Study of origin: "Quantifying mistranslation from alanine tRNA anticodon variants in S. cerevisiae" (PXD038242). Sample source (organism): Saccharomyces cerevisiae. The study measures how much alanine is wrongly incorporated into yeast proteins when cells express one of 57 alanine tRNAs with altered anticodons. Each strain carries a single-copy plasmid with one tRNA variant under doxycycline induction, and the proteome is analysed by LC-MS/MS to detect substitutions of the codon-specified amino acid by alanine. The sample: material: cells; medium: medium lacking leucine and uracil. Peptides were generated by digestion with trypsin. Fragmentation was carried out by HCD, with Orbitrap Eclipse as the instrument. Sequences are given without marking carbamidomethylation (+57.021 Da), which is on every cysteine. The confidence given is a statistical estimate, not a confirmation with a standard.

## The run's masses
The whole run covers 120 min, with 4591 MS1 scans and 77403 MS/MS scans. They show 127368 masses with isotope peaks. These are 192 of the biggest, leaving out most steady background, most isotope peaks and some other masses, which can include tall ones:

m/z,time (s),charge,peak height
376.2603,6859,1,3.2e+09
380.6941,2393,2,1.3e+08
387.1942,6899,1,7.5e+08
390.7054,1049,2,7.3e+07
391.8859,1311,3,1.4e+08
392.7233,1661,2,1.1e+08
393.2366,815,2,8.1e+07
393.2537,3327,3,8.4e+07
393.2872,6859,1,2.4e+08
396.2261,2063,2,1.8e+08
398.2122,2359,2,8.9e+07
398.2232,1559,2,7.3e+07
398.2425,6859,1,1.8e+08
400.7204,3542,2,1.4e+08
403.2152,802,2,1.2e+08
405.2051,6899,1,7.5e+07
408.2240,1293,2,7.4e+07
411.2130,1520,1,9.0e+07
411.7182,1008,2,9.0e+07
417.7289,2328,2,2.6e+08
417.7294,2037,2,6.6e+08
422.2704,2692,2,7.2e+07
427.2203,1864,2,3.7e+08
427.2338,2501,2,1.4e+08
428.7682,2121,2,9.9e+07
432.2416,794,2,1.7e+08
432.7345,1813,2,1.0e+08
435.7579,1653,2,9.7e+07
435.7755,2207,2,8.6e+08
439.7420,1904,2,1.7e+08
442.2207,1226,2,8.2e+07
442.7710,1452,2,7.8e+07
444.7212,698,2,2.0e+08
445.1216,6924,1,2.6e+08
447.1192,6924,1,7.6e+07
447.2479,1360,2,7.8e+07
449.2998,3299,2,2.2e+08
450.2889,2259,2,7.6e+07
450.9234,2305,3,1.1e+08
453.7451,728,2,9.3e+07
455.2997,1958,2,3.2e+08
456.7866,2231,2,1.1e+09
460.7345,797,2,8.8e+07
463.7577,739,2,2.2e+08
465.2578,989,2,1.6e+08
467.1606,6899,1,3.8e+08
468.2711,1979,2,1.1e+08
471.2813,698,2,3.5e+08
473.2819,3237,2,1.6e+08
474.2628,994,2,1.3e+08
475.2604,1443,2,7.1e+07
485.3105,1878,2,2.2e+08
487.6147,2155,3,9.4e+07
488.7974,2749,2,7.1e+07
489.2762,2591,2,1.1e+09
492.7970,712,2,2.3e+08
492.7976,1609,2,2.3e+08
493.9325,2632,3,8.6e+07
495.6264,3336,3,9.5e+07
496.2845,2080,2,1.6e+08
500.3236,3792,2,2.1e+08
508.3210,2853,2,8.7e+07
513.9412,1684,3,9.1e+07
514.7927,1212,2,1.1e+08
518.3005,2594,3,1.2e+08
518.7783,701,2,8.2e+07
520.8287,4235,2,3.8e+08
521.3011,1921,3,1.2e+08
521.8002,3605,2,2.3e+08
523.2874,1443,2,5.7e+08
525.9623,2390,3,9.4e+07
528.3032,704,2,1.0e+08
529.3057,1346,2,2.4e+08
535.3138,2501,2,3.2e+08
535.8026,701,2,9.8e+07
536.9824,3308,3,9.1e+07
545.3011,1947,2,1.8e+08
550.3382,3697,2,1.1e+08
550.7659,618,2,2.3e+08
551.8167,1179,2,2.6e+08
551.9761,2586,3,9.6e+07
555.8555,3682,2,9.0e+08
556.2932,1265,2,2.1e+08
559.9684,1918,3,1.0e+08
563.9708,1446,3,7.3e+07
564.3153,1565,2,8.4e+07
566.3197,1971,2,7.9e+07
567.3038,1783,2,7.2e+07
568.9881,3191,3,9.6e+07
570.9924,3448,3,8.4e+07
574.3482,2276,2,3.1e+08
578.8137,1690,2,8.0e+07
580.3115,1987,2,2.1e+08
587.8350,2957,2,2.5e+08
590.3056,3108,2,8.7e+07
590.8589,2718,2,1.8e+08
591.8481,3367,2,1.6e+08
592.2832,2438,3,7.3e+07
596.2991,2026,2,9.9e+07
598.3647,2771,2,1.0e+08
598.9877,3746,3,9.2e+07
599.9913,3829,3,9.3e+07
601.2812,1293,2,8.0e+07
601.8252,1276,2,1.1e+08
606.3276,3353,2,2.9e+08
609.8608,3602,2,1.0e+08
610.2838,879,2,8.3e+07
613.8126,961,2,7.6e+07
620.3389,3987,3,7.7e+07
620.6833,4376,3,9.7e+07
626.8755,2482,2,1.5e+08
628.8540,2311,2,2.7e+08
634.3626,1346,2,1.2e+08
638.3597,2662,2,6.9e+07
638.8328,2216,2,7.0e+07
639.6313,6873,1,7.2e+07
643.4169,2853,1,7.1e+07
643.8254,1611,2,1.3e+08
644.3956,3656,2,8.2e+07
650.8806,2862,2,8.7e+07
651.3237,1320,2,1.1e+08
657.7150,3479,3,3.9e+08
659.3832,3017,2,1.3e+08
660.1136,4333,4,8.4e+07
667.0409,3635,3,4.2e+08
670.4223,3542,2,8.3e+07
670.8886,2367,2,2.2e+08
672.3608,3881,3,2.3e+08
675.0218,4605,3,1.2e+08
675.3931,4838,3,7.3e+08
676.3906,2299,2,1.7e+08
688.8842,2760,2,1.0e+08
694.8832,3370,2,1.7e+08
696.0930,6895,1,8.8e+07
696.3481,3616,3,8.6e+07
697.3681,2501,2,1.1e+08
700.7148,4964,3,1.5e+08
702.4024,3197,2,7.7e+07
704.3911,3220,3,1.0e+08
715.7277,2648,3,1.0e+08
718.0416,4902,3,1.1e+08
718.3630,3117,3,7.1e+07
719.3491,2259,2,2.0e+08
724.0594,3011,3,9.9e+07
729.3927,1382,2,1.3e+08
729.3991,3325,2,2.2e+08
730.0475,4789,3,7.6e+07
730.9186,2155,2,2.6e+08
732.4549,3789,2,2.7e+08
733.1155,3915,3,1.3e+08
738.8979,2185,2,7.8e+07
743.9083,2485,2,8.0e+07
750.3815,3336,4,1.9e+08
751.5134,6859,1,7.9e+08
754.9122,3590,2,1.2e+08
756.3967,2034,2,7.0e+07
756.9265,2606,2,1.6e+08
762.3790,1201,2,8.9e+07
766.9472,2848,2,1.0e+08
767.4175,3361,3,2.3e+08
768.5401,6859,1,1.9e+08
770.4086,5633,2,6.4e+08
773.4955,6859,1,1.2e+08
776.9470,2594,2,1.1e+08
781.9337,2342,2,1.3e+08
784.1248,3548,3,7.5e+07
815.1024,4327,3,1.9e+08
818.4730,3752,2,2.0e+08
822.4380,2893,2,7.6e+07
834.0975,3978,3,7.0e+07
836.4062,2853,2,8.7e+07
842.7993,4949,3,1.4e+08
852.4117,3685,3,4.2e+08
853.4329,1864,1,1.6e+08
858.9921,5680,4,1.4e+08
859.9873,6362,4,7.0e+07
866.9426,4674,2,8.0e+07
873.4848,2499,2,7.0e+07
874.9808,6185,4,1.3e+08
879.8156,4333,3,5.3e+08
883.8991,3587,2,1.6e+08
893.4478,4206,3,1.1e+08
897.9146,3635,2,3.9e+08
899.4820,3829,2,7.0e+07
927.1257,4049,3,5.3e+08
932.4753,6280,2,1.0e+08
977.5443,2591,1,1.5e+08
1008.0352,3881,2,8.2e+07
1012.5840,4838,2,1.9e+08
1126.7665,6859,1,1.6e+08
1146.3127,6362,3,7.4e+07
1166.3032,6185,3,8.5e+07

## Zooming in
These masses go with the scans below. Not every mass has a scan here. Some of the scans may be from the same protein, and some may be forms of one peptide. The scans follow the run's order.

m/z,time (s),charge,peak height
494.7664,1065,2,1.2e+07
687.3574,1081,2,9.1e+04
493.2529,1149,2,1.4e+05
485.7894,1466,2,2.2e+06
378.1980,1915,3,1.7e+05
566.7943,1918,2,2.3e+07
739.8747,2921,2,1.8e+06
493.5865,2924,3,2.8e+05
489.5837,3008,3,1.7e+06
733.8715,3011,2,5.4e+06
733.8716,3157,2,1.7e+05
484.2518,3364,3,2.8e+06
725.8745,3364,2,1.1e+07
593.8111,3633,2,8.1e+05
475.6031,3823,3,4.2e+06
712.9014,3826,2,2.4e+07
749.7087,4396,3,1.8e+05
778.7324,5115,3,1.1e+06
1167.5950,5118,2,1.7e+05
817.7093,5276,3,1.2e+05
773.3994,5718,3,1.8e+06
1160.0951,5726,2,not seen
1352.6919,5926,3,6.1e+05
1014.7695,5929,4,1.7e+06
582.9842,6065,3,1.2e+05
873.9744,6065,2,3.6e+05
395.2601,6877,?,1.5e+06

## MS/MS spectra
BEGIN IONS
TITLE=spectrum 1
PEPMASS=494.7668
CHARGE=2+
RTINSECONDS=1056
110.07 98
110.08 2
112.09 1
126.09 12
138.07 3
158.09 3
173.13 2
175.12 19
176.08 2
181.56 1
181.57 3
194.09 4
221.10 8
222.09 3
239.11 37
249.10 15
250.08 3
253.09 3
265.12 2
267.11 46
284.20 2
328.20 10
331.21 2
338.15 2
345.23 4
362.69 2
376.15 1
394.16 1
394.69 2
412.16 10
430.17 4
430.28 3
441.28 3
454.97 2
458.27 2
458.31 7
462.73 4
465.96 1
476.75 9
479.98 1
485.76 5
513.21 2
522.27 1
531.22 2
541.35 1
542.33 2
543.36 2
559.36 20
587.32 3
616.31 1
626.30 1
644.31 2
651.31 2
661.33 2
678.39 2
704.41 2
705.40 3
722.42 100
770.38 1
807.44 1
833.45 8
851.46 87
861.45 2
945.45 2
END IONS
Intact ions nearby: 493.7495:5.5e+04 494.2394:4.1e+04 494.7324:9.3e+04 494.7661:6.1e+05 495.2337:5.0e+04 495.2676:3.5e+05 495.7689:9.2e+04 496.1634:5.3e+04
Best match: HEYTLK(ac)R
Confidence: 99%
Source protein: Aromatic/aminoadipate aminotransferase 1 (ARO8, P53090)
Identified fragments: [(110.07, "H immonium"), (112.09, "R-NH3 immonium"), (126.09, "K(ac)-NH3 immonium"), (158.09, "y1-NH3"), (175.12, "y1"), (239.11, "a2"), (249.10, "b2-H2O"), (265.12, "internal YT"), (267.11, "b2"), (284.20, "internal LK(ac)"), (328.20, "y2-NH3"), (345.23, "y2"), (376.15, "internal EYT-H2O"), (394.16, "internal EYT"), (412.16, "b3-H2O"), (430.17, "b3"), (441.28, "y3-NH3"), (458.31, "y3"), (485.76, "parent-H2O++"), (513.21, "b4-H2O"), (531.22, "b4"), (541.35, "y4-H2O"), (542.33, "y4-NH3"), (559.36, "y4"), (616.31, "a5"), (626.30, "b5-H2O"), (644.31, "b5"), (704.41, "y5-H2O"), (705.40, "y5-NH3"), (722.42, "y5"), (833.45, "y6-H2O"), (851.46, "y6")]

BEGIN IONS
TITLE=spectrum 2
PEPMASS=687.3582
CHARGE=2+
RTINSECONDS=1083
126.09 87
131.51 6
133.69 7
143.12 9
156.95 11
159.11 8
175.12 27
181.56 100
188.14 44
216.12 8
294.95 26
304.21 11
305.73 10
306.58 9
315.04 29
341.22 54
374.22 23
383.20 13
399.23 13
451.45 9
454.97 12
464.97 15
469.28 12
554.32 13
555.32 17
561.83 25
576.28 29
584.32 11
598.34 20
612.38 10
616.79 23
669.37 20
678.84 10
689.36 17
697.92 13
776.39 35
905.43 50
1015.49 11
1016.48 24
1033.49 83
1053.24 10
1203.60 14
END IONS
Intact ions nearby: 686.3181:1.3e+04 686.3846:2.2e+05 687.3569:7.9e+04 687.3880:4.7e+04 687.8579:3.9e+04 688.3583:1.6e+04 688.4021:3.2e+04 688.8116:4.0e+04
Best match: K(ac)K(ac)QESISDAQR
Confidence: 90%
Source protein: Protein BCK2 (BCK2, P33306)
Identified fragments: [(126.09, "K(ac)-NH3 immonium"), (143.12, "a1"), (175.12, "y1"), (341.22, "b2"), (374.22, "y3"), (469.28, "b3"), (576.28, "y5"), (678.84, "parent-NH3++"), (689.36, "y6"), (776.39, "y7"), (905.43, "y8"), (1015.49, "y9-H2O"), (1016.48, "y9-NH3"), (1033.49, "y9"), (1203.60, "y10")]

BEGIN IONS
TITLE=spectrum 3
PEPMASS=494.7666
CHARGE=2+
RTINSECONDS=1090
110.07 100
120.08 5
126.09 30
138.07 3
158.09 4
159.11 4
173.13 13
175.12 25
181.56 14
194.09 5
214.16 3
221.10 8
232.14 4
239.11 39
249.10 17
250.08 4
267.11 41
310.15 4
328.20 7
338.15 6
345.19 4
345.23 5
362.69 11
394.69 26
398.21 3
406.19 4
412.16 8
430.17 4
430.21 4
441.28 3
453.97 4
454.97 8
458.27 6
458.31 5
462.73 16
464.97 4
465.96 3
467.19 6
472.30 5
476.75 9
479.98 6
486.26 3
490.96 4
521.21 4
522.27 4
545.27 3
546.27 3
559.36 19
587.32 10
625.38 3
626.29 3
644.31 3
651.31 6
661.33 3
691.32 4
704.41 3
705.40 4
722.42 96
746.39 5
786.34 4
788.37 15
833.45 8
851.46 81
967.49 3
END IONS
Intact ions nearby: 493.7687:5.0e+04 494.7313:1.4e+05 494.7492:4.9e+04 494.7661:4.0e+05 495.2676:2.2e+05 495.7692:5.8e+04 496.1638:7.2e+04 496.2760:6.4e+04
Same precursor as scan 1. The peaks in common include that scan's b3, b5, y1, y2, y3, y4, y5 and y6.
Best match: HEYTLK(ac)R
Confidence: 99%
Source protein: Aromatic/aminoadipate aminotransferase 1 (ARO8, P53090)
Identified fragments: [(110.07, "H immonium"), (126.09, "K(ac)-NH3 immonium"), (158.09, "y1-NH3"), (175.12, "y1"), (239.11, "a2"), (249.10, "b2-H2O"), (267.11, "b2"), (328.20, "y2-NH3"), (345.23, "y2"), (412.16, "b3-H2O"), (430.17, "b3"), (441.28, "y3-NH3"), (458.31, "y3"), (559.36, "y4"), (626.29, "b5-H2O"), (644.31, "b5"), (704.41, "y5-H2O"), (705.40, "y5-NH3"), (722.42, "y5"), (833.45, "y6-H2O"), (851.46, "y6")]

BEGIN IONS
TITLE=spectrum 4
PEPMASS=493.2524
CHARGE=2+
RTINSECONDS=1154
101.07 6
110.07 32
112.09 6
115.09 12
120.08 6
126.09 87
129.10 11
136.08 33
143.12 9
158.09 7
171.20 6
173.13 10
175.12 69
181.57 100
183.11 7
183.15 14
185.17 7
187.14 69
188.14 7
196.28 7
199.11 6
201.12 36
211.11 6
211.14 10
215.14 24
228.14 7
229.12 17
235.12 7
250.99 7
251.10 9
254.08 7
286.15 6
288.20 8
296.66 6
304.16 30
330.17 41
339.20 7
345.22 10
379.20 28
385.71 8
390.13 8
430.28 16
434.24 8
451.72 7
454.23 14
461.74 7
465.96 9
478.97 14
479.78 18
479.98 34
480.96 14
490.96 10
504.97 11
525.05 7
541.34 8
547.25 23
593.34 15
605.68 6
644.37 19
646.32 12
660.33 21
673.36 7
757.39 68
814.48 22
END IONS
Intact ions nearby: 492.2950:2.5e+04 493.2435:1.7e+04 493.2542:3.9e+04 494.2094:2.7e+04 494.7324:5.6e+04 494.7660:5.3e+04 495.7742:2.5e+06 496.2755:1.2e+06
Best match: VEPLQDER
Confidence: 85%
Also possible: another sequence or form (15%)
Source protein: Putative mitochondrial carnitine O-acetyltransferase (YAT1, P80235)
Identified fragments: [(101.07, "Q immonium"), (112.09, "R-NH3 immonium"), (158.09, "y1-NH3"), (175.12, "y1"), (201.12, "a2"), (211.11, "b2-H2O"), (229.12, "b2"), (286.15, "y2-H2O"), (304.16, "y2"), (339.20, "internal PLQ"), (379.20, "y6++"), (454.23, "internal PLQD"), (547.25, "y4"), (660.33, "y5"), (757.39, "y6")]

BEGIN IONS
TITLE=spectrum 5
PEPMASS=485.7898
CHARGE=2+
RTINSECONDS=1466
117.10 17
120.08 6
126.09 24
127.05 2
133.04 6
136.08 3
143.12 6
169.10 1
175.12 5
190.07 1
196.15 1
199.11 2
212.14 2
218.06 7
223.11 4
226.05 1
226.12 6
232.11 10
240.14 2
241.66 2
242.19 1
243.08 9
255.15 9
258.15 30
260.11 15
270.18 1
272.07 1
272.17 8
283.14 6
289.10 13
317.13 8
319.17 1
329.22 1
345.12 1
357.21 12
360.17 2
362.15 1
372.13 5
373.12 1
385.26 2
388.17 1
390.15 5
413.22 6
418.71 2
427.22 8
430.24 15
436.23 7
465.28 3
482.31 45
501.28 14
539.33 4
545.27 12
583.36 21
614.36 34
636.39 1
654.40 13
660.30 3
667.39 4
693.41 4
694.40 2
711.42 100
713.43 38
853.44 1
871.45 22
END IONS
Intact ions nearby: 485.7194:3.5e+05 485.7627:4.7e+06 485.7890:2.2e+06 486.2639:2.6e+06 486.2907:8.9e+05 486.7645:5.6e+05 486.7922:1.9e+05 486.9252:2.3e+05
Best match: SK(ac)VLAPGTR
Confidence: 99%
Source protein: Aromatic/aminoadipate aminotransferase 1 (ARO8, P53090)
Identified fragments: [(126.09, "K(ac)-NH3 immonium"), (143.12, "K(ac) immonium"), (175.12, "y1"), (226.12, "internal APG"), (240.14, "b2-H2O"), (258.15, "b2"), (329.22, "a3"), (357.21, "b3"), (413.22, "y4-NH3"), (430.24, "y4"), (501.28, "y5"), (614.36, "y6"), (713.43, "y7")]

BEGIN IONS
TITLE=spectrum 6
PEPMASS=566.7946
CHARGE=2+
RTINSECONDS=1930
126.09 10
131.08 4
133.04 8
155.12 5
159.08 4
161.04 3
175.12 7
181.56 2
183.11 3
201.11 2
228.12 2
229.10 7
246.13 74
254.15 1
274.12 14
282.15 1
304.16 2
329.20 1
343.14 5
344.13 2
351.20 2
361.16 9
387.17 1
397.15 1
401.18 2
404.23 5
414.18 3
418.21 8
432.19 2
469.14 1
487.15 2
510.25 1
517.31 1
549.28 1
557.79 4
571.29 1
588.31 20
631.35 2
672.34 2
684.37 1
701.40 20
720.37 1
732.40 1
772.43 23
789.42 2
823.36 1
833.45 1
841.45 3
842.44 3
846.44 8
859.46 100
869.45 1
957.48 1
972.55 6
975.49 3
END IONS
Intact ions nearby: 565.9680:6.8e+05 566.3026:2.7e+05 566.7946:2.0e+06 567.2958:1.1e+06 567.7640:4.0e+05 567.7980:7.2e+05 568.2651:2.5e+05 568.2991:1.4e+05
Best match: CLSALK(ac)NER
Confidence: 99%
Source protein: 6-phosphogluconate dehydrogenase, decarboxylating 1 (GND1, P38720)
Identified fragments: [(126.09, "K(ac)-NH3 immonium"), (131.08, "internal SA-CO"), (133.04, "a1"), (159.08, "internal SA"), (175.12, "y1"), (246.13, "a2"), (274.12, "b2"), (304.16, "y2"), (343.14, "b3-H2O"), (351.20, "y5++"), (361.16, "b3"), (401.18, "y3-NH3"), (414.18, "b4-H2O"), (418.21, "y3"), (432.19, "b4"), (557.79, "parent-H2O++"), (571.29, "y4-NH3"), (588.31, "y4"), (684.37, "y5-NH3"), (701.40, "y5"), (772.43, "y6"), (841.45, "y7-H2O"), (842.44, "y7-NH3"), (859.46, "y7"), (972.55, "y8")]

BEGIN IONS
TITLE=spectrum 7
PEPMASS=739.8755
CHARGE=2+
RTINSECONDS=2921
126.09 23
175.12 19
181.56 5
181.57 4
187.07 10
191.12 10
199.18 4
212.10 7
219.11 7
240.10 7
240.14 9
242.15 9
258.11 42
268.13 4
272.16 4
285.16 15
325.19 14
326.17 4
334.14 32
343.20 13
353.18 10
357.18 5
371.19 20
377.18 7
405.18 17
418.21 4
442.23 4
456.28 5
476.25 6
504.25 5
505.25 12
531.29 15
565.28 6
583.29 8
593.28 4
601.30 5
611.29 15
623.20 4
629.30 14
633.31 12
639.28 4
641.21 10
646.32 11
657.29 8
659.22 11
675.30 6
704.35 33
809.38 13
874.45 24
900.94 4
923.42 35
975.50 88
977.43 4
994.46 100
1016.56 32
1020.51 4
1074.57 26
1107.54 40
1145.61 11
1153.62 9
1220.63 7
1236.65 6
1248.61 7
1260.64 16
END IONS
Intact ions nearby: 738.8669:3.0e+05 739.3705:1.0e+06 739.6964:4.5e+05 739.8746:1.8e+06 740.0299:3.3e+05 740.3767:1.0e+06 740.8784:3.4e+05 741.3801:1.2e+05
Best match: FADAVTK(ac)AQSGWR
Confidence: 99%
Source protein: 6-phosphogluconate dehydrogenase, decarboxylating 1 (GND1, P38720)
Identified fragments: [(126.09, "K(ac)-NH3 immonium"), (175.12, "y1"), (191.12, "a2"), (219.11, "b2"), (258.11, "internal ADA"), (272.16, "internal AVT"), (325.19, "internal TK(ac)A-H2O"), (334.14, "b3"), (343.20, "internal TK(ac)A"), (357.18, "internal ADAV"), (377.18, "a4"), (405.18, "b4"), (476.25, "a5"), (504.25, "b5"), (505.25, "y4"), (633.31, "y5"), (704.35, "y6"), (874.45, "y7"), (975.50, "y8"), (1074.57, "y9"), (1145.61, "y10"), (1260.64, "y11")]

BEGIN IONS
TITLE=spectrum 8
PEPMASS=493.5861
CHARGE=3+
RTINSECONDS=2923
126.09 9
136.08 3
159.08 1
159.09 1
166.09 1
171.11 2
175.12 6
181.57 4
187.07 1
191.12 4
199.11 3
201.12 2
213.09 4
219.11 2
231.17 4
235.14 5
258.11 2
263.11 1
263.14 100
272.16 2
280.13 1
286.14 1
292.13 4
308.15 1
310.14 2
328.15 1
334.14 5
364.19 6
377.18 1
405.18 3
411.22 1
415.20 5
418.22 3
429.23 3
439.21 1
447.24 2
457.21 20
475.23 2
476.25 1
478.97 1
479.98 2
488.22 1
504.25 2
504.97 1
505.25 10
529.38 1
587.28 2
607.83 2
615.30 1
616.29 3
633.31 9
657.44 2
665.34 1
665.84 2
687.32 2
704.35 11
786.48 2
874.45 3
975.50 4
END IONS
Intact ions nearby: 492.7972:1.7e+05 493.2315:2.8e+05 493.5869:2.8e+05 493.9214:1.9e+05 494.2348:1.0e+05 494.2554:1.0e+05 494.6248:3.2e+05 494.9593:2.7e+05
Same neutral mass as scan 7, in a different charge state and at about the same time. Shared peaks include scan 7's b4, b5, y1, y4, y5, y6, y7 and y8.
Best match: FADAVTK(ac)AQSGWR
Confidence: 99%
Source protein: 6-phosphogluconate dehydrogenase, decarboxylating 1 (GND1, P38720)
Identified fragments: [(126.09, "K(ac)-NH3 immonium"), (159.09, "W immonium"), (175.12, "y1"), (191.12, "a2"), (219.11, "b2"), (258.11, "internal ADA"), (272.16, "internal AVT"), (286.14, "internal DAV"), (308.15, "y5-H2O++"), (334.14, "b3"), (377.18, "a4"), (405.18, "b4"), (418.22, "y3"), (476.25, "a5"), (504.25, "b5"), (505.25, "y4"), (587.28, "b6-H2O"), (615.30, "y5-H2O"), (616.29, "y5-NH3"), (633.31, "y5"), (687.32, "y6-NH3"), (704.35, "y6"), (874.45, "y7"), (975.50, "y8")]

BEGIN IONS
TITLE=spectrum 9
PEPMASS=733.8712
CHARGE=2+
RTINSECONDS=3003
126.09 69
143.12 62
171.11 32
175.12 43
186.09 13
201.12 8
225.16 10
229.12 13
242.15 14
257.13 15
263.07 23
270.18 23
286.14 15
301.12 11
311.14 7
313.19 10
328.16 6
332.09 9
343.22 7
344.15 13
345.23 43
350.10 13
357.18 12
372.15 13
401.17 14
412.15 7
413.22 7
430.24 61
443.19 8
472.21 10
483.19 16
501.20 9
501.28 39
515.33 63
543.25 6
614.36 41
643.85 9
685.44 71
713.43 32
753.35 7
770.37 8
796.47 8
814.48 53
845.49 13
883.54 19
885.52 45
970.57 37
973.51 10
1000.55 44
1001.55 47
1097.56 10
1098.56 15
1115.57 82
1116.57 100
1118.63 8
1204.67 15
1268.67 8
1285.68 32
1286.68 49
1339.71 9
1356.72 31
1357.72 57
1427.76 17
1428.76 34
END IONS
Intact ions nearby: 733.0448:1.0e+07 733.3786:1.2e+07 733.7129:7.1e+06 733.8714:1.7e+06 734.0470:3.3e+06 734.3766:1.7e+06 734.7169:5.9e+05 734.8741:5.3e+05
Against scan 5, the neutral mass is about 496.16 Da heavier. Recurring here: that scan's y1, y4, y5, y6 and y7.
Best match: M(ox)DSFSK(ac)VLAPGTR
Confidence: 99%
Source protein: Aromatic/aminoadipate aminotransferase 1 (ARO8, P53090)
Identified fragments: [(126.09, "K(ac)-NH3 immonium"), (143.12, "K(ac) immonium"), (175.12, "y1"), (263.07, "b2"), (332.09, "b3-H2O"), (350.10, "b3"), (413.22, "y4-NH3"), (430.24, "y4"), (501.28, "y5"), (614.36, "y6"), (713.43, "y7"), (883.54, "y8"), (970.57, "y9"), (1204.67, "y11")]

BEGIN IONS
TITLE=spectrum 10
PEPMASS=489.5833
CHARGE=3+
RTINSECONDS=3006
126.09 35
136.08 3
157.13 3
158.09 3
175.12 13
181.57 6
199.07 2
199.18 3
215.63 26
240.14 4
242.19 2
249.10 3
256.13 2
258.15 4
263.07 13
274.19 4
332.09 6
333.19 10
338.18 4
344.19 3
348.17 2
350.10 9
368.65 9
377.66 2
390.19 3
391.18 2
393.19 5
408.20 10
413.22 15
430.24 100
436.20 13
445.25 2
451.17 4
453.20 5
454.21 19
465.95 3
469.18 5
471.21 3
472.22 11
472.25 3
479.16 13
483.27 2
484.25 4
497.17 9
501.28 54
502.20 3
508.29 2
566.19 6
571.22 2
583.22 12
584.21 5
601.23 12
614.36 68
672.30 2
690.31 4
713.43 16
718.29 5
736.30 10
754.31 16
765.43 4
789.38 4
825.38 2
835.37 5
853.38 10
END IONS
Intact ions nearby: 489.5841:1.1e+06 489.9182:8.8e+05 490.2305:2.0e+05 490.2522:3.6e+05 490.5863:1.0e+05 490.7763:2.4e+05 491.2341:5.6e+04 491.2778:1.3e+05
The same neutral mass as scan 9, in a different charge state and at about the same time. The peaks in common include scan 9's b2, b3, y1, y4, y5, y6 and y7.
Best match: M(ox)DSFSK(ac)VLAPGTR
Confidence: 99%
Source protein: Aromatic/aminoadipate aminotransferase 1 (ARO8, P53090)
Identified fragments: [(126.09, "K(ac)-NH3 immonium"), (158.09, "y1-NH3"), (175.12, "y1"), (199.07, "b2-CH4SO"), (215.63, "y4++"), (240.14, "internal SK(ac)-H2O"), (256.13, "internal PGT"), (258.15, "internal SK(ac)"), (263.07, "b2"), (332.09, "b3-H2O"), (333.19, "y3"), (350.10, "b3"), (368.65, "b6-H2O++"), (377.66, "b6++"), (413.22, "y4-NH3"), (430.24, "y4"), (469.18, "a4"), (479.16, "b4-H2O"), (483.27, "y5-H2O"), (484.25, "y5-NH3"), (497.17, "b4"), (501.28, "y5"), (566.19, "b5-H2O"), (584.21, "b5"), (614.36, "y6"), (690.31, "b6-CH4SO"), (713.43, "y7"), (736.30, "b6-H2O"), (754.31, "b6"), (789.38, "b7-CH4SO"), (825.38, "a7"), (835.37, "b7-H2O"), (853.38, "b7")]

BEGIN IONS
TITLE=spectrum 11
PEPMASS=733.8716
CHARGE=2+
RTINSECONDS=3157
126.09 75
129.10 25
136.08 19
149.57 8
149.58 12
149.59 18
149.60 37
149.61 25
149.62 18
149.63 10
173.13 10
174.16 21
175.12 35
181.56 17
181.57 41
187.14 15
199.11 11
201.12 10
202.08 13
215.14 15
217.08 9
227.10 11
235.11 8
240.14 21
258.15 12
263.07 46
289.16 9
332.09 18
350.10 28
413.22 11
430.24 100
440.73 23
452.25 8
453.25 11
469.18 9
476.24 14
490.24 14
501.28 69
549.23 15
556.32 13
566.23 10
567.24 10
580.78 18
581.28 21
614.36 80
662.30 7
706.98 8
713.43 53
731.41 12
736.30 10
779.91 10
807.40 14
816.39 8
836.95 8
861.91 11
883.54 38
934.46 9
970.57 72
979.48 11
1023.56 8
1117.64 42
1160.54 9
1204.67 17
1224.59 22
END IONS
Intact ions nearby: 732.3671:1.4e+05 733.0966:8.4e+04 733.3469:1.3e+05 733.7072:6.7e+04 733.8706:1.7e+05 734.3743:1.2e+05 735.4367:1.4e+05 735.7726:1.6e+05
Same neutral mass as scan 10, in a different charge state, but 3 min later. Recurring here: scan 10's b2, b3, y1, y4, y5, y6 and y7.
Best match: M(ox)DSFSK(ac)VLAPGTR
Confidence: 99%
Source protein: Aromatic/aminoadipate aminotransferase 1 (ARO8, P53090)
Identified fragments: [(126.09, "K(ac)-NH3 immonium"), (175.12, "y1"), (235.11, "internal SF"), (240.14, "internal SK(ac)-H2O"), (258.15, "internal SK(ac)"), (263.07, "b2"), (332.09, "b3-H2O"), (350.10, "b3"), (413.22, "y4-NH3"), (430.24, "y4"), (501.28, "y5"), (614.36, "y6"), (713.43, "y7"), (736.30, "b6-H2O"), (883.54, "y8"), (970.57, "y9"), (1117.64, "y10"), (1204.67, "y11")]

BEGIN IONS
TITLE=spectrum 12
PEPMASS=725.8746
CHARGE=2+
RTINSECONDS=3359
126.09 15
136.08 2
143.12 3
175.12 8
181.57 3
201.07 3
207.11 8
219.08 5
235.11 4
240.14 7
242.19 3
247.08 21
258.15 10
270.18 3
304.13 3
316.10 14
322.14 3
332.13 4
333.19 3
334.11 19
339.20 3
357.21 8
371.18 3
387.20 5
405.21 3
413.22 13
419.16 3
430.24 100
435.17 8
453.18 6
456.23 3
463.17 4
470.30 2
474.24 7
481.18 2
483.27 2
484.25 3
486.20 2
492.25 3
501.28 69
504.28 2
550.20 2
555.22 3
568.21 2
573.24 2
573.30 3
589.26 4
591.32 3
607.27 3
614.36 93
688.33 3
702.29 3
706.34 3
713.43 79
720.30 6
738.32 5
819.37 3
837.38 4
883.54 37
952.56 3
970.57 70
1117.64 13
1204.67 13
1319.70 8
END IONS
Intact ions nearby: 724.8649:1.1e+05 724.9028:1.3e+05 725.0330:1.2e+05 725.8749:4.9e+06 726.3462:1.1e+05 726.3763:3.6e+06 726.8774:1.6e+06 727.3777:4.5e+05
Against scan 9, the neutral mass is about 15.99 Da lighter. The peaks in common include that scan's y1, y4, y5, y6, y7, y8, y9 and y11. Moved by the same mass: that scan's b2 to 247.08, b3 to 334.11.
Best match: MDSFSK(ac)VLAPGTR
Confidence: 99%
Source protein: Aromatic/aminoadipate aminotransferase 1 (ARO8, P53090)
Identified fragments: [(126.09, "K(ac)-NH3 immonium"), (143.12, "K(ac) immonium"), (175.12, "y1"), (207.11, "internal SF-CO"), (219.08, "a2"), (235.11, "internal SF"), (240.14, "internal SK(ac)-H2O"), (242.19, "internal K(ac)V-CO"), (247.08, "b2"), (258.15, "internal SK(ac)"), (270.18, "internal K(ac)V"), (304.13, "internal SFS-H2O"), (316.10, "b3-H2O"), (322.14, "internal SFS"), (333.19, "y3"), (334.11, "b3"), (339.20, "internal LAPG"), (357.21, "internal SK(ac)V"), (387.20, "internal FSK(ac)-H2O"), (405.21, "internal FSK(ac)"), (413.22, "y4-NH3"), (430.24, "y4"), (453.18, "a4"), (463.17, "b4-H2O"), (470.30, "internal SK(ac)VL"), (481.18, "b4"), (483.27, "y5-H2O"), (484.25, "y5-NH3"), (492.25, "internal SFSK(ac)"), (501.28, "y5"), (504.28, "internal FSK(ac)V"), (550.20, "b5-H2O"), (568.21, "b5"), (614.36, "y6"), (713.43, "y7"), (720.30, "b6-H2O"), (738.32, "b6"), (819.37, "b7-H2O"), (837.38, "b7"), (883.54, "y8"), (952.56, "y9-H2O"), (970.57, "y9"), (1117.64, "y10"), (1204.67, "y11"), (1319.70, "y12")]

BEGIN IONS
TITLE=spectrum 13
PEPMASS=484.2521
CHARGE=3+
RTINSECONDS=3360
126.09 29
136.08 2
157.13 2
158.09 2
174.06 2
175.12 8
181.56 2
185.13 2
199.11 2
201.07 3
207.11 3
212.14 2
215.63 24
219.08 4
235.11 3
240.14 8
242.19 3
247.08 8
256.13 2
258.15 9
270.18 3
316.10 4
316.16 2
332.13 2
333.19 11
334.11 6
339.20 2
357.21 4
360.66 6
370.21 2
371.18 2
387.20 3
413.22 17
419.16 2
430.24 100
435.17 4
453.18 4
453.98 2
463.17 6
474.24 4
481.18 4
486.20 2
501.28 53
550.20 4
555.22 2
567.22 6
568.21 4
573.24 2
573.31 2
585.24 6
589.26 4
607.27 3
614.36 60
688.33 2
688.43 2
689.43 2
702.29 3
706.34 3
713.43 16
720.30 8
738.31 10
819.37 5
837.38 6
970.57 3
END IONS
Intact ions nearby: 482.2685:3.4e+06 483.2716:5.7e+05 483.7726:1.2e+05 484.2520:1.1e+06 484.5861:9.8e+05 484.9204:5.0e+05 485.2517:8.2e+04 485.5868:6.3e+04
Same neutral mass as scan 12, in a different charge state and at about the same time. Recurring here: that scan's b7, y1, y3, y4, y5, y6, y7 and y9.
Best match: MDSFSK(ac)VLAPGTR
Confidence: 99%
Source protein: Aromatic/aminoadipate aminotransferase 1 (ARO8, P53090)
Identified fragments: [(126.09, "K(ac)-NH3 immonium"), (157.13, "internal LA-CO"), (158.09, "y1-NH3"), (175.12, "y1"), (185.13, "internal LA"), (207.11, "y4-NH3++"), (215.63, "y4++"), (219.08, "a2"), (235.11, "internal SF"), (240.14, "internal SK(ac)-H2O"), (242.19, "internal K(ac)V-CO"), (247.08, "b2"), (256.13, "internal PGT"), (258.15, "internal SK(ac)"), (270.18, "internal K(ac)V"), (316.10, "b3-H2O"), (316.16, "y3-NH3"), (333.19, "y3"), (334.11, "b3"), (339.20, "internal LAPG"), (357.21, "internal SK(ac)V"), (360.66, "b6-H2O++"), (413.22, "y4-NH3"), (430.24, "y4"), (453.18, "a4"), (463.17, "b4-H2O"), (481.18, "b4"), (501.28, "y5"), (550.20, "b5-H2O"), (568.21, "b5"), (614.36, "y6"), (713.43, "y7"), (720.30, "b6-H2O"), (738.31, "b6"), (819.37, "b7-H2O"), (837.38, "b7"), (970.57, "y9")]

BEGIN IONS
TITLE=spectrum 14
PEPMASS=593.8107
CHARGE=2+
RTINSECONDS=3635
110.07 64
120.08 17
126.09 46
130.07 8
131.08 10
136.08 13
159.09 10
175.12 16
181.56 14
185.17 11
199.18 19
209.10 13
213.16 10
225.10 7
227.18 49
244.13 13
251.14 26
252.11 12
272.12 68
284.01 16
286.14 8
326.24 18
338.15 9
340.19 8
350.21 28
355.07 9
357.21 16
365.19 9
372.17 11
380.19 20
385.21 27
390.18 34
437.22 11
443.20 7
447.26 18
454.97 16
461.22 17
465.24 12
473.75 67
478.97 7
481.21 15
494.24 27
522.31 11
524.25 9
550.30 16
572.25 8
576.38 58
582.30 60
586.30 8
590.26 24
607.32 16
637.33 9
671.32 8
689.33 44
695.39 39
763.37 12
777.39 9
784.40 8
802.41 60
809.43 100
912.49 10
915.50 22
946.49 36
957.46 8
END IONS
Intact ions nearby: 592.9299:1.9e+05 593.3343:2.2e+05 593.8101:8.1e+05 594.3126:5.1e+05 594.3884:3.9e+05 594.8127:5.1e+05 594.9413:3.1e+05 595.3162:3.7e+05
Best match: GDVILVEAHSF
Confidence: 99%
Source protein: Aromatic/aminoadipate aminotransferase 1 (ARO8, P53090)
Identified fragments: [(110.07, "H immonium"), (120.08, "F immonium"), (244.13, "a3"), (272.12, "b3"), (326.24, "internal VIL"), (338.15, "internal EAH"), (357.21, "a4"), (372.17, "y3-H2O"), (385.21, "b4"), (390.18, "y3"), (437.22, "internal VEAH"), (443.20, "y4-H2O"), (461.22, "y4"), (572.25, "y5-H2O"), (590.26, "y5"), (671.32, "y6-H2O"), (689.33, "y6"), (784.40, "y7-H2O"), (802.41, "y7"), (915.50, "y8")]

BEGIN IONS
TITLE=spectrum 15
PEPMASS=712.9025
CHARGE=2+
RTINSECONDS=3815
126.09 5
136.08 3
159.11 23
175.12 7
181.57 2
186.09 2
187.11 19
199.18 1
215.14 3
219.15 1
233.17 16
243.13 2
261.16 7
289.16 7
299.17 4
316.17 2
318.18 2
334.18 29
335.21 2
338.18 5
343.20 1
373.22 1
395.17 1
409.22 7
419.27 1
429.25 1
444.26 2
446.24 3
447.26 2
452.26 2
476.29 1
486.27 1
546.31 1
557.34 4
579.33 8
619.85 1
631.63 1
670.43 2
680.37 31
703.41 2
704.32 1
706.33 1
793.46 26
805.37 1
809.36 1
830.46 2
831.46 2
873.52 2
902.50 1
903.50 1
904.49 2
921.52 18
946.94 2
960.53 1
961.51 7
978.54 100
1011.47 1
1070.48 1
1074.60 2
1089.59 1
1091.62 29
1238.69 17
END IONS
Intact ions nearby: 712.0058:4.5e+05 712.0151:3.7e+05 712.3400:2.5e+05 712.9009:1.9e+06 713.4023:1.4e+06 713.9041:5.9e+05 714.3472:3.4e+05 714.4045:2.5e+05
Best match: SVFLGQITK(ac)AYR
Confidence: 99%
Source protein: 6-phosphogluconate dehydrogenase, decarboxylating 1 (GND1, P38720)
Identified fragments: [(126.09, "K(ac)-NH3 immonium"), (136.08, "Y immonium"), (159.11, "a2"), (175.12, "y1"), (186.09, "internal GQ"), (187.11, "b2"), (215.14, "internal IT"), (233.17, "internal FL-CO"), (261.16, "internal FL"), (299.17, "internal LGQ"), (316.17, "b3-H2O"), (318.18, "internal FLG"), (334.18, "b3"), (338.18, "y2"), (343.20, "internal QIT"), (409.22, "y3"), (419.27, "a4"), (429.25, "b4-H2O"), (446.24, "internal FLGQ"), (447.26, "b4"), (452.26, "y7-H2O++"), (486.27, "b5-H2O"), (546.31, "y9++"), (579.33, "y4"), (619.85, "y10++"), (680.37, "y5"), (793.46, "y6"), (903.50, "y7-H2O"), (904.49, "y7-NH3"), (921.52, "y7"), (960.53, "y8-H2O"), (961.51, "y8-NH3"), (978.54, "y8"), (1074.60, "y9-NH3"), (1091.62, "y9"), (1238.69, "y10")]
Another precursor seems to contribute: LWHDQEPYYACILAPTR, charge 3, m/z 711.68; its peaks: y3 373.22, y4 444.26, y5 557.34, y6 670.43, b6 809.36, y7 830.46

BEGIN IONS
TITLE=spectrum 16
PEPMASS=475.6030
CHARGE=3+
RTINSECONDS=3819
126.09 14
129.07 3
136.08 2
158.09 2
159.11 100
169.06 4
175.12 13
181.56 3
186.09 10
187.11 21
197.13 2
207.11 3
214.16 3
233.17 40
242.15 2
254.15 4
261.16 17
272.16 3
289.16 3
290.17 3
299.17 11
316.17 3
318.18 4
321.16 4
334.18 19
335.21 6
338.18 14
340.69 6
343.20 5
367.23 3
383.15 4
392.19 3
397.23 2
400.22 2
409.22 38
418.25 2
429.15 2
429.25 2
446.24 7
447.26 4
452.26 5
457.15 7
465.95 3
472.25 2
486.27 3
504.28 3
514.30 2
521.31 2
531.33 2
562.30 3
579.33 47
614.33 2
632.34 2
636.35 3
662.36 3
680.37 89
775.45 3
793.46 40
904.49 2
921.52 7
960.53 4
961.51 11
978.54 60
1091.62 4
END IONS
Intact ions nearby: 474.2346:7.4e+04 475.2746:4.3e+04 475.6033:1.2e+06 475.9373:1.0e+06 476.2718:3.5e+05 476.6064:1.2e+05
Same neutral mass as scan 15, at another charge and at about the same time. The peaks in common include that scan's y2, y3, y4, y5, y6, y7, y8 and y9.
Best match: SVFLGQITK(ac)AYR
Confidence: 99%
Source protein: 6-phosphogluconate dehydrogenase, decarboxylating 1 (GND1, P38720)
Identified fragments: [(126.09, "K(ac)-NH3 immonium"), (136.08, "Y immonium"), (158.09, "y1-NH3"), (159.11, "a2"), (175.12, "y1"), (186.09, "internal GQ"), (187.11, "b2"), (214.16, "internal QI-CO"), (233.17, "internal FL-CO"), (242.15, "internal QI"), (254.15, "internal TK(ac)-H2O"), (261.16, "internal FL"), (272.16, "internal TK(ac)"), (290.17, "y4++"), (299.17, "internal LGQ"), (316.17, "b3-H2O"), (318.18, "internal FLG"), (321.16, "y2-NH3"), (334.18, "b3"), (338.18, "y2"), (340.69, "y5++"), (343.20, "internal QIT"), (392.19, "y3-NH3"), (397.23, "y6++"), (400.22, "internal GQIT"), (409.22, "y3"), (429.25, "b4-H2O"), (446.24, "internal FLGQ"), (447.26, "b4"), (452.26, "y7-H2O++"), (486.27, "b5-H2O"), (504.28, "b5"), (562.30, "y4-NH3"), (579.33, "y4"), (614.33, "b6-H2O"), (632.34, "b6"), (662.36, "y5-H2O"), (680.37, "y5"), (775.45, "y6-H2O"), (793.46, "y6"), (904.49, "y7-NH3"), (921.52, "y7"), (960.53, "y8-H2O"), (961.51, "y8-NH3"), (978.54, "y8"), (1091.62, "y9")]

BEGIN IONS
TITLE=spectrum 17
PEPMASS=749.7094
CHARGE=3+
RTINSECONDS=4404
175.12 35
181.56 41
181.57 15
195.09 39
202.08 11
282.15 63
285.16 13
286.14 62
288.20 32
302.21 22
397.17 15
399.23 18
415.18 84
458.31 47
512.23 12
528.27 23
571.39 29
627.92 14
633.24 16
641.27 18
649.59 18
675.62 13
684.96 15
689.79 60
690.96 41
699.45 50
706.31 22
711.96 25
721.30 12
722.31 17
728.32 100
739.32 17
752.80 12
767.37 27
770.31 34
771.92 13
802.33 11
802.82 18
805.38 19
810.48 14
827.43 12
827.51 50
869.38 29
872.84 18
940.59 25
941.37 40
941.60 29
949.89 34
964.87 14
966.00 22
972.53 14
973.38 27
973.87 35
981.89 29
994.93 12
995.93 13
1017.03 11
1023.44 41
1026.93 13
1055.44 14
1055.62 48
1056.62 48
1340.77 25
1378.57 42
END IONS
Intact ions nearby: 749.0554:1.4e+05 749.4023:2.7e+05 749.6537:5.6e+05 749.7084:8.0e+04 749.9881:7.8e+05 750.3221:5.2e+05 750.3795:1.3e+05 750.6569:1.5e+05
Best match: NSDPYQLEQSLYHK(ac)VVER
Confidence: 65%
Also possible: another sequence or form (35%)
Source protein: Aromatic/aminoadipate aminotransferase 1 (ARO8, P53090), if the peptide is right
Identified fragments: [(175.12, "y1"), (202.08, "b2"), (771.92, "y12++"), (827.43, "y13-NH3++"), (966.00, "y15++"), (972.53, "y7")]

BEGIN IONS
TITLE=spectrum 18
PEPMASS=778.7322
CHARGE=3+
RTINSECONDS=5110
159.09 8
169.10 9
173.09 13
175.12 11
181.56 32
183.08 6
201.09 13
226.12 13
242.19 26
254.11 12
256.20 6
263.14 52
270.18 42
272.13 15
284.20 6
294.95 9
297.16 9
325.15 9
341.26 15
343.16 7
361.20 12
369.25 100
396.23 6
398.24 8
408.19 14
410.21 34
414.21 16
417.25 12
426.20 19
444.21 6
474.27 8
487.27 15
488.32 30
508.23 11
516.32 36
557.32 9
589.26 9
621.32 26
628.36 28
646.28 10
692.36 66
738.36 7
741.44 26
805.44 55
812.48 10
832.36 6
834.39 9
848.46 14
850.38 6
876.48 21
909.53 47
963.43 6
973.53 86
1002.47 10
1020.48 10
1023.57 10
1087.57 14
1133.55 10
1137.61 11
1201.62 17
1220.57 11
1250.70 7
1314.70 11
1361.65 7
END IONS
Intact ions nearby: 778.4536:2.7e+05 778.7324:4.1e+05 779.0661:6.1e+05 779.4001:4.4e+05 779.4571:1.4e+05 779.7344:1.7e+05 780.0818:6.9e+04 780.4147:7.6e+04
Best match: EAAATYGWK(ac)LNNPAIALM(ox)WR
Confidence: 99%
Source protein: 6-phosphogluconate dehydrogenase, decarboxylating 1 (GND1, P38720)
Identified fragments: [(159.09, "W immonium"), (169.10, "internal PA"), (173.09, "a2"), (175.12, "y1"), (183.08, "b2-H2O"), (201.09, "b2"), (254.11, "b3-H2O"), (256.20, "internal K(ac)L-CO"), (272.13, "b3"), (284.20, "internal K(ac)L"), (325.15, "b4-H2O"), (343.16, "b4"), (361.20, "y2"), (369.25, "internal AIAL"), (396.23, "internal NPAI"), (398.24, "internal K(ac)LN"), (414.21, "internal GWK(ac)"), (426.20, "b5-H2O"), (444.21, "b5"), (487.27, "y8++"), (508.23, "y3"), (557.32, "y4-CH4SO"), (589.26, "b6-H2O"), (621.32, "y4"), (628.36, "y5-CH4SO"), (646.28, "b7-H2O"), (692.36, "y5"), (741.44, "y6-CH4SO"), (805.44, "y6"), (812.48, "y7-CH4SO"), (832.36, "b8-H2O"), (850.38, "b8"), (876.48, "y7"), (909.53, "y8-CH4SO"), (973.53, "y8"), (1002.47, "b9-H2O"), (1020.48, "b9"), (1023.57, "y9-CH4SO"), (1087.57, "y9"), (1137.61, "y10-CH4SO"), (1201.62, "y10"), (1250.70, "y11-CH4SO"), (1314.70, "y11"), (1361.65, "b12")]

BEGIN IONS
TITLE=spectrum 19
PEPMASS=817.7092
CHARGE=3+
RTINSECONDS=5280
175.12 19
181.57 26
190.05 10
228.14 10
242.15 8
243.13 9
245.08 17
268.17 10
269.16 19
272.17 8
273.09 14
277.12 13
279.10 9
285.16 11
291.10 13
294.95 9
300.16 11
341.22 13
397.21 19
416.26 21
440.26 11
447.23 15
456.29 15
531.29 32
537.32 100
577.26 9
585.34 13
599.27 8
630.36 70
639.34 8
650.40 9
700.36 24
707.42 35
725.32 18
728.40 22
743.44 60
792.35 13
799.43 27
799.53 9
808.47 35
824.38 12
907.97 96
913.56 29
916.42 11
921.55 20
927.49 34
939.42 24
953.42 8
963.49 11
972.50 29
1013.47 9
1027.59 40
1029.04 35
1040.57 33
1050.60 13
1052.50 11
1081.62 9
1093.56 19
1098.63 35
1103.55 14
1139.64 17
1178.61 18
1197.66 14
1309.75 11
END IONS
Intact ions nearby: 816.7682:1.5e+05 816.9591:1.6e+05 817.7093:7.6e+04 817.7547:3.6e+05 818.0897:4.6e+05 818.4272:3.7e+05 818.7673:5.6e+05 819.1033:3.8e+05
Best match: (ac)-M(ox)TLPESK(ac)DFSYLFSDETNAR
Confidence: 90%
Source protein: Aromatic/aminoadipate aminotransferase 1 (ARO8, P53090)
Identified fragments: [(175.12, "y1"), (190.05, "b1"), (273.09, "b2-H2O"), (291.10, "b2"), (792.35, "y7"), (939.42, "y8"), (1052.50, "y9")]

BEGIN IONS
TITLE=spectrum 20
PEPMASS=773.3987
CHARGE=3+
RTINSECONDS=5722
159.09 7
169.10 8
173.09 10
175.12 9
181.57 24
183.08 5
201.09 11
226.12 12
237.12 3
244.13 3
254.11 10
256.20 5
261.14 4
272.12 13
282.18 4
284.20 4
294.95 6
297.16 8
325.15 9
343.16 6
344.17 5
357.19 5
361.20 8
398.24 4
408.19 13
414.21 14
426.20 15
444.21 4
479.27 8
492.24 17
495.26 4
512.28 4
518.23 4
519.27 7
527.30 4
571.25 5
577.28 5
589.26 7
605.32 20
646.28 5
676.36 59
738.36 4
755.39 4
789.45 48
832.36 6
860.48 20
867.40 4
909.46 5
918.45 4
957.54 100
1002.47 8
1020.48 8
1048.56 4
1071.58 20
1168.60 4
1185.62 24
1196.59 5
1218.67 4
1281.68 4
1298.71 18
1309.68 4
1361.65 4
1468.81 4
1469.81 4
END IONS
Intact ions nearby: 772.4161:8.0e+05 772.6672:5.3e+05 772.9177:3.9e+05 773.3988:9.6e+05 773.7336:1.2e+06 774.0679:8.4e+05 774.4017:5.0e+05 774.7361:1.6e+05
Compared with scan 18, the neutral mass is about 16.00 Da lighter. Shared peaks include scan 18's b2, b3, b4, b5, b9, b12, y1 and y2. Shifted by that mass: scan 18's y3 to 492.24, y4 to 605.32, y5 to 676.36, y6 to 789.45, y7 to 860.48.
Best match: EAAATYGWK(ac)LNNPAIALMWR
Confidence: 99%
Source protein: 6-phosphogluconate dehydrogenase, decarboxylating 1 (GND1, P38720)
Identified fragments: [(159.09, "W immonium"), (169.10, "internal PA"), (173.09, "a2"), (175.12, "y1"), (183.08, "b2-H2O"), (201.09, "b2"), (244.13, "a3"), (254.11, "b3-H2O"), (256.20, "internal K(ac)L-CO"), (272.12, "b3"), (282.18, "internal PAI"), (284.20, "internal K(ac)L"), (325.15, "b4-H2O"), (343.16, "b4"), (344.17, "y2-NH3"), (357.19, "internal WK(ac)"), (361.20, "y2"), (398.24, "internal K(ac)LN"), (414.21, "internal GWK(ac)"), (426.20, "b5-H2O"), (444.21, "b5"), (479.27, "y8++"), (492.24, "y3"), (512.28, "internal K(ac)LNN"), (527.30, "internal GWK(ac)L"), (577.28, "internal YGWK(ac)"), (589.26, "b6-H2O"), (605.32, "y4"), (646.28, "b7-H2O"), (676.36, "y5"), (789.45, "y6"), (832.36, "b8-H2O"), (860.48, "y7"), (957.54, "y8"), (1002.47, "b9-H2O"), (1020.48, "b9"), (1071.58, "y9"), (1168.60, "y10-NH3"), (1185.62, "y10"), (1281.68, "y11-NH3"), (1298.71, "y11"), (1361.65, "b12"), (1468.81, "y12"), (1469.81, "y12 M+1")]

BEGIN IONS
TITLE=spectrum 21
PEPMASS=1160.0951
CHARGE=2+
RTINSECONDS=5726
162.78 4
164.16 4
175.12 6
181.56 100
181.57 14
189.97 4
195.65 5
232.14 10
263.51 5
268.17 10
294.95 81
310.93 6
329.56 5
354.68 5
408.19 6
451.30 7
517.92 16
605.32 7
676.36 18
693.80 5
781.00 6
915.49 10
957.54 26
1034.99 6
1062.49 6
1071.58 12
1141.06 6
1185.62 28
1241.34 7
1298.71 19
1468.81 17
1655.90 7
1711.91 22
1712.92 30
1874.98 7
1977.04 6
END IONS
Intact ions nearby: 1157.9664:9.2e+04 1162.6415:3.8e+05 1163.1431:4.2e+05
Against scan 20, this peptide measures about 1.00 Da heavier. Recurring here: that scan's y1, y4, y5, y8, y9, y10 and y11.
Best match: EAAATYGWK(carb)LNNPAIALMWR
Confidence: 90%
Source protein: 6-phosphogluconate dehydrogenase, decarboxylating 1 (GND1, P38720)
Identified fragments: [(175.12, "y1"), (605.32, "y4"), (676.36, "y5"), (957.54, "y8"), (1071.58, "y9"), (1185.62, "y10"), (1298.71, "y11"), (1655.90, "y13"), (1712.92, "y14"), (1977.04, "y16")]

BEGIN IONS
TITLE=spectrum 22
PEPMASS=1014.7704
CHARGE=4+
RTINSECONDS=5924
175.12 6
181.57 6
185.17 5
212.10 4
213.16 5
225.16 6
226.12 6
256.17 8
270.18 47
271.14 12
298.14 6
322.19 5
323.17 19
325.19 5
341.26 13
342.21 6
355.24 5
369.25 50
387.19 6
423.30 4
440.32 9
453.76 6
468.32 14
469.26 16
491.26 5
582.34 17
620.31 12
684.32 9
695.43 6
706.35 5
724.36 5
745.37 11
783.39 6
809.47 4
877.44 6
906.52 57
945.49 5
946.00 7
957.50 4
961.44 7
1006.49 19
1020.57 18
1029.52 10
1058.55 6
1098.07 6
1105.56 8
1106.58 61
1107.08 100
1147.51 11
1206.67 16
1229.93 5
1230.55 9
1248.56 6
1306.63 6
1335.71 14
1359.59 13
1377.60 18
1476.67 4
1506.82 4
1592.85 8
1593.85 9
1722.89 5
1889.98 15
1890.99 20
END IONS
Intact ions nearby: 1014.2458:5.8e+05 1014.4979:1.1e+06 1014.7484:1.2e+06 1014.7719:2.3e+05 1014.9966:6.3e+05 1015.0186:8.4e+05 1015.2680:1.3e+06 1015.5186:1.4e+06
Best match: GVLVVPGSWFK(ac)SEGETEPPQPAESK(ac)EVSNPNIIFFR
Confidence: 35%
Also possible: another sequence or form (65%)
Source protein: Aromatic/aminoadipate aminotransferase 1 (ARO8, P53090), if the peptide is right
Identified fragments: [(175.12, "y1"), (185.17, "internal VL-CO"), (212.10, "internal NP"), (213.16, "internal VL"), (226.12, "internal PQ"), (270.18, "b3"), (298.14, "internal PAE"), (322.19, "y2"), (323.17, "internal PPQ"), (325.19, "internal PNI"), (341.26, "a4"), (369.25, "b4"), (387.19, "internal K(ac)SE"), (440.32, "a5"), (453.76, "y7++"), (468.32, "b5"), (469.26, "y3"), (491.26, "internal PPQPA"), (582.34, "y4"), (620.31, "internal PPQPAE"), (684.32, "internal PAESK(ac)E"), (695.43, "y5"), (745.37, "internal PGSWFK(ac)"), (809.47, "y6"), (906.52, "y7"), (945.49, "y16++"), (946.00, "y16++ M+1"), (1020.57, "y8"), (1098.07, "y19-NH3++"), (1106.58, "y19++"), (1107.08, "y19++ M+1"), (1206.67, "y10"), (1229.93, "y32+++"), (1335.71, "y11"), (1592.85, "y13"), (1593.85, "y13 M+1"), (1889.98, "y16"), (1890.99, "y16 M+1")]

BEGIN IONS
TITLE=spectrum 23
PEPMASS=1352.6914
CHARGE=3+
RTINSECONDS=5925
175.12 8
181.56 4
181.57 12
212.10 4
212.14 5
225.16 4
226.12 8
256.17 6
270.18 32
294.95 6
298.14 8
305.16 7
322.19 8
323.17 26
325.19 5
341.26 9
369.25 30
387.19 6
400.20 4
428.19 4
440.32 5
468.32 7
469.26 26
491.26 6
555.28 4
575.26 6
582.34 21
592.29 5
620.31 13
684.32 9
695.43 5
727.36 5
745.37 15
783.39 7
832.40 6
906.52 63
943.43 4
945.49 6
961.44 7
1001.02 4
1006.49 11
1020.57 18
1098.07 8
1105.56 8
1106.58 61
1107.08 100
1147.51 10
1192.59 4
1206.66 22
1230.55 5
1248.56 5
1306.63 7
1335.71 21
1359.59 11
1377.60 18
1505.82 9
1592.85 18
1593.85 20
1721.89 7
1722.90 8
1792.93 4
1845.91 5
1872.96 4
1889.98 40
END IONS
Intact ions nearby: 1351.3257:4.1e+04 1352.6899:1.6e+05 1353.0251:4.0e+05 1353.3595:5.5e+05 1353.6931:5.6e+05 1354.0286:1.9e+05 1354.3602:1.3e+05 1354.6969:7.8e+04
Best match: GVLVVPGSWFK(ac)SEGETEPPQPAESK(ac)EVSNPNIIFFR
Confidence: 80%
Also possible: another sequence or form (20%)
Source protein: Aromatic/aminoadipate aminotransferase 1 (ARO8, P53090), if the peptide is right
Identified fragments: [(175.12, "y1"), (212.10, "internal NP"), (226.12, "internal PQ"), (270.18, "b3"), (298.14, "internal PAE"), (305.16, "y2-NH3"), (322.19, "y2"), (323.17, "internal PPQ"), (325.19, "internal PNI"), (341.26, "a4"), (369.25, "b4"), (387.19, "internal K(ac)SE"), (428.19, "internal PGSW"), (440.32, "a5"), (468.32, "b5"), (469.26, "y3"), (491.26, "internal PPQPA"), (555.28, "internal PAESK(ac)"), (575.26, "internal PGSWF"), (582.34, "y4"), (620.31, "internal PPQPAE"), (684.32, "internal PAESK(ac)E"), (695.43, "y5"), (745.37, "internal PGSWFK(ac)"), (906.52, "y7"), (945.49, "y16++"), (1001.02, "y17-NH3++"), (1020.57, "y8"), (1098.07, "y19-NH3++"), (1106.58, "y19++"), (1107.08, "y19++ M+1"), (1206.66, "y10"), (1335.71, "y11"), (1505.82, "y12"), (1592.85, "y13"), (1593.85, "y13 M+1"), (1721.89, "y14"), (1722.90, "y14 M+1"), (1792.93, "y15"), (1872.96, "y16-NH3"), (1889.98, "y16")]

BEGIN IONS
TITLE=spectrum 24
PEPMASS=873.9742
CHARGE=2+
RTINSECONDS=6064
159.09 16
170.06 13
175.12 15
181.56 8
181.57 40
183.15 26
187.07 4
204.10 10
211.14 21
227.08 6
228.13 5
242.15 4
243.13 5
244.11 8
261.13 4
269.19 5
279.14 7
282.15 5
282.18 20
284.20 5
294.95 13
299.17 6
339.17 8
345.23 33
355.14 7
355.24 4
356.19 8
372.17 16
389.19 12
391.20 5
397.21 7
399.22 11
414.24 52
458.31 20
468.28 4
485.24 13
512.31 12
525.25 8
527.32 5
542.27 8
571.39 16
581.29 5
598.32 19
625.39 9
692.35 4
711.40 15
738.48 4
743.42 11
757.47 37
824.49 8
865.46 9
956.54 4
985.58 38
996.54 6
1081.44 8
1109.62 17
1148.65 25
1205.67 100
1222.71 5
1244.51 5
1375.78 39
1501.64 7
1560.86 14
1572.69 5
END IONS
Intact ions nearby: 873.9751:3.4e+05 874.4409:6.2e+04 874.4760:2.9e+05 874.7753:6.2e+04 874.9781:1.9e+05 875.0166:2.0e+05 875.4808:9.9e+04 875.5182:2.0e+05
Best match: WGQK(ac)GYLDWLLGLR
Confidence: 99%
Source protein: Aromatic/aminoadipate aminotransferase 1 (ARO8, P53090)
Identified fragments: [(159.09, "W immonium"), (175.12, "y1"), (228.13, "internal K(ac)G"), (244.11, "b2"), (284.20, "internal LLG"), (299.17, "internal QK(ac)"), (345.23, "y3"), (355.14, "b3-NH3"), (356.19, "internal GQK(ac)"), (372.17, "b3"), (391.20, "internal K(ac)GY"), (458.31, "y4"), (525.25, "b4-NH3"), (542.27, "b4"), (571.39, "y5"), (743.42, "y12-H2O++"), (757.47, "y6"), (865.46, "parent-NH3++"), (985.58, "y8"), (1148.65, "y9"), (1205.67, "y10"), (1375.78, "y11"), (1560.86, "y13")]

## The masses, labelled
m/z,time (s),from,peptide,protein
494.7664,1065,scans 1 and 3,HEYTLK(ac)R,ARO8
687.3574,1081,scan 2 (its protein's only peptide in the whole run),K(ac)K(ac)QESISDAQR,BCK2 (rests on one peptide)
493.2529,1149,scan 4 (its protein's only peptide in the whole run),VEPLQDER,YAT1 (rests on one peptide)
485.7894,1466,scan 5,SK(ac)VLAPGTR,ARO8
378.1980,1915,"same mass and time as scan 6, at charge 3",CLSALK(ac)NER,GND1
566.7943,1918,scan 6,CLSALK(ac)NER,GND1
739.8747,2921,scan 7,FADAVTK(ac)AQSGWR,GND1
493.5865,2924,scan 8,FADAVTK(ac)AQSGWR,GND1
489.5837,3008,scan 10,M(ox)DSFSK(ac)VLAPGTR,ARO8
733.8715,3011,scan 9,M(ox)DSFSK(ac)VLAPGTR,ARO8
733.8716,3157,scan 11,M(ox)DSFSK(ac)VLAPGTR,ARO8
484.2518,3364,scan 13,MDSFSK(ac)VLAPGTR,ARO8
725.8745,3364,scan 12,MDSFSK(ac)VLAPGTR,ARO8
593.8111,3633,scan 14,GDVILVEAHSF,ARO8
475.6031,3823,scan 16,SVFLGQITK(ac)AYR,GND1
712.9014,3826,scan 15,SVFLGQITK(ac)AYR,GND1
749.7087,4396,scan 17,NSDPYQLEQSLYHK(ac)VVER (uncertain),"ARO8, if the peptide is right"
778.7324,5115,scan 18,EAAATYGWK(ac)LNNPAIALM(ox)WR,GND1
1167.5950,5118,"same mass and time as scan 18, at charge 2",EAAATYGWK(ac)LNNPAIALM(ox)WR,GND1
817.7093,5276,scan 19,(ac)-M(ox)TLPESK(ac)DFSYLFSDETNAR,ARO8
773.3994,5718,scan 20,EAAATYGWK(ac)LNNPAIALMWR,GND1
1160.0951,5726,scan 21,EAAATYGWK(carb)LNNPAIALMWR,GND1
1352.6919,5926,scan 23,GVLVVPGSWFK(ac)SEGETEPPQPAESK(ac)EVSNPNIIFFR (uncertain),"ARO8, if the peptide is right"
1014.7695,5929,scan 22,GVLVVPGSWFK(ac)SEGETEPPQPAESK(ac)EVSNPNIIFFR (only a guess),"ARO8, if the peptide is right"
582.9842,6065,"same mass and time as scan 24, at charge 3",WGQK(ac)GYLDWLLGLR,ARO8
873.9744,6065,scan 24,WGQK(ac)GYLDWLLGLR,ARO8
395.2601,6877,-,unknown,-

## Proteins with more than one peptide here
- Scans 1, 3, 5, 9, 10, 11, 12, 13, 14, 19 and 24: 6 peptides of Aromatic/aminoadipate aminotransferase 1 (ARO8, P53090). These scans cover residues 1-20, 156-166, 300-312 and 352-372 of its 500 residues. Scans 17, 22 and 23 may belong here too.
- Scans 6, 7, 8, 15, 16, 18, 20 and 21: 4 peptides of 6-phosphogluconate dehydrogenase, decarboxylating 1 (GND1, P38720). These scans cover residues 287-295, 343-362, 369-380 and 394-406 of its 489 residues.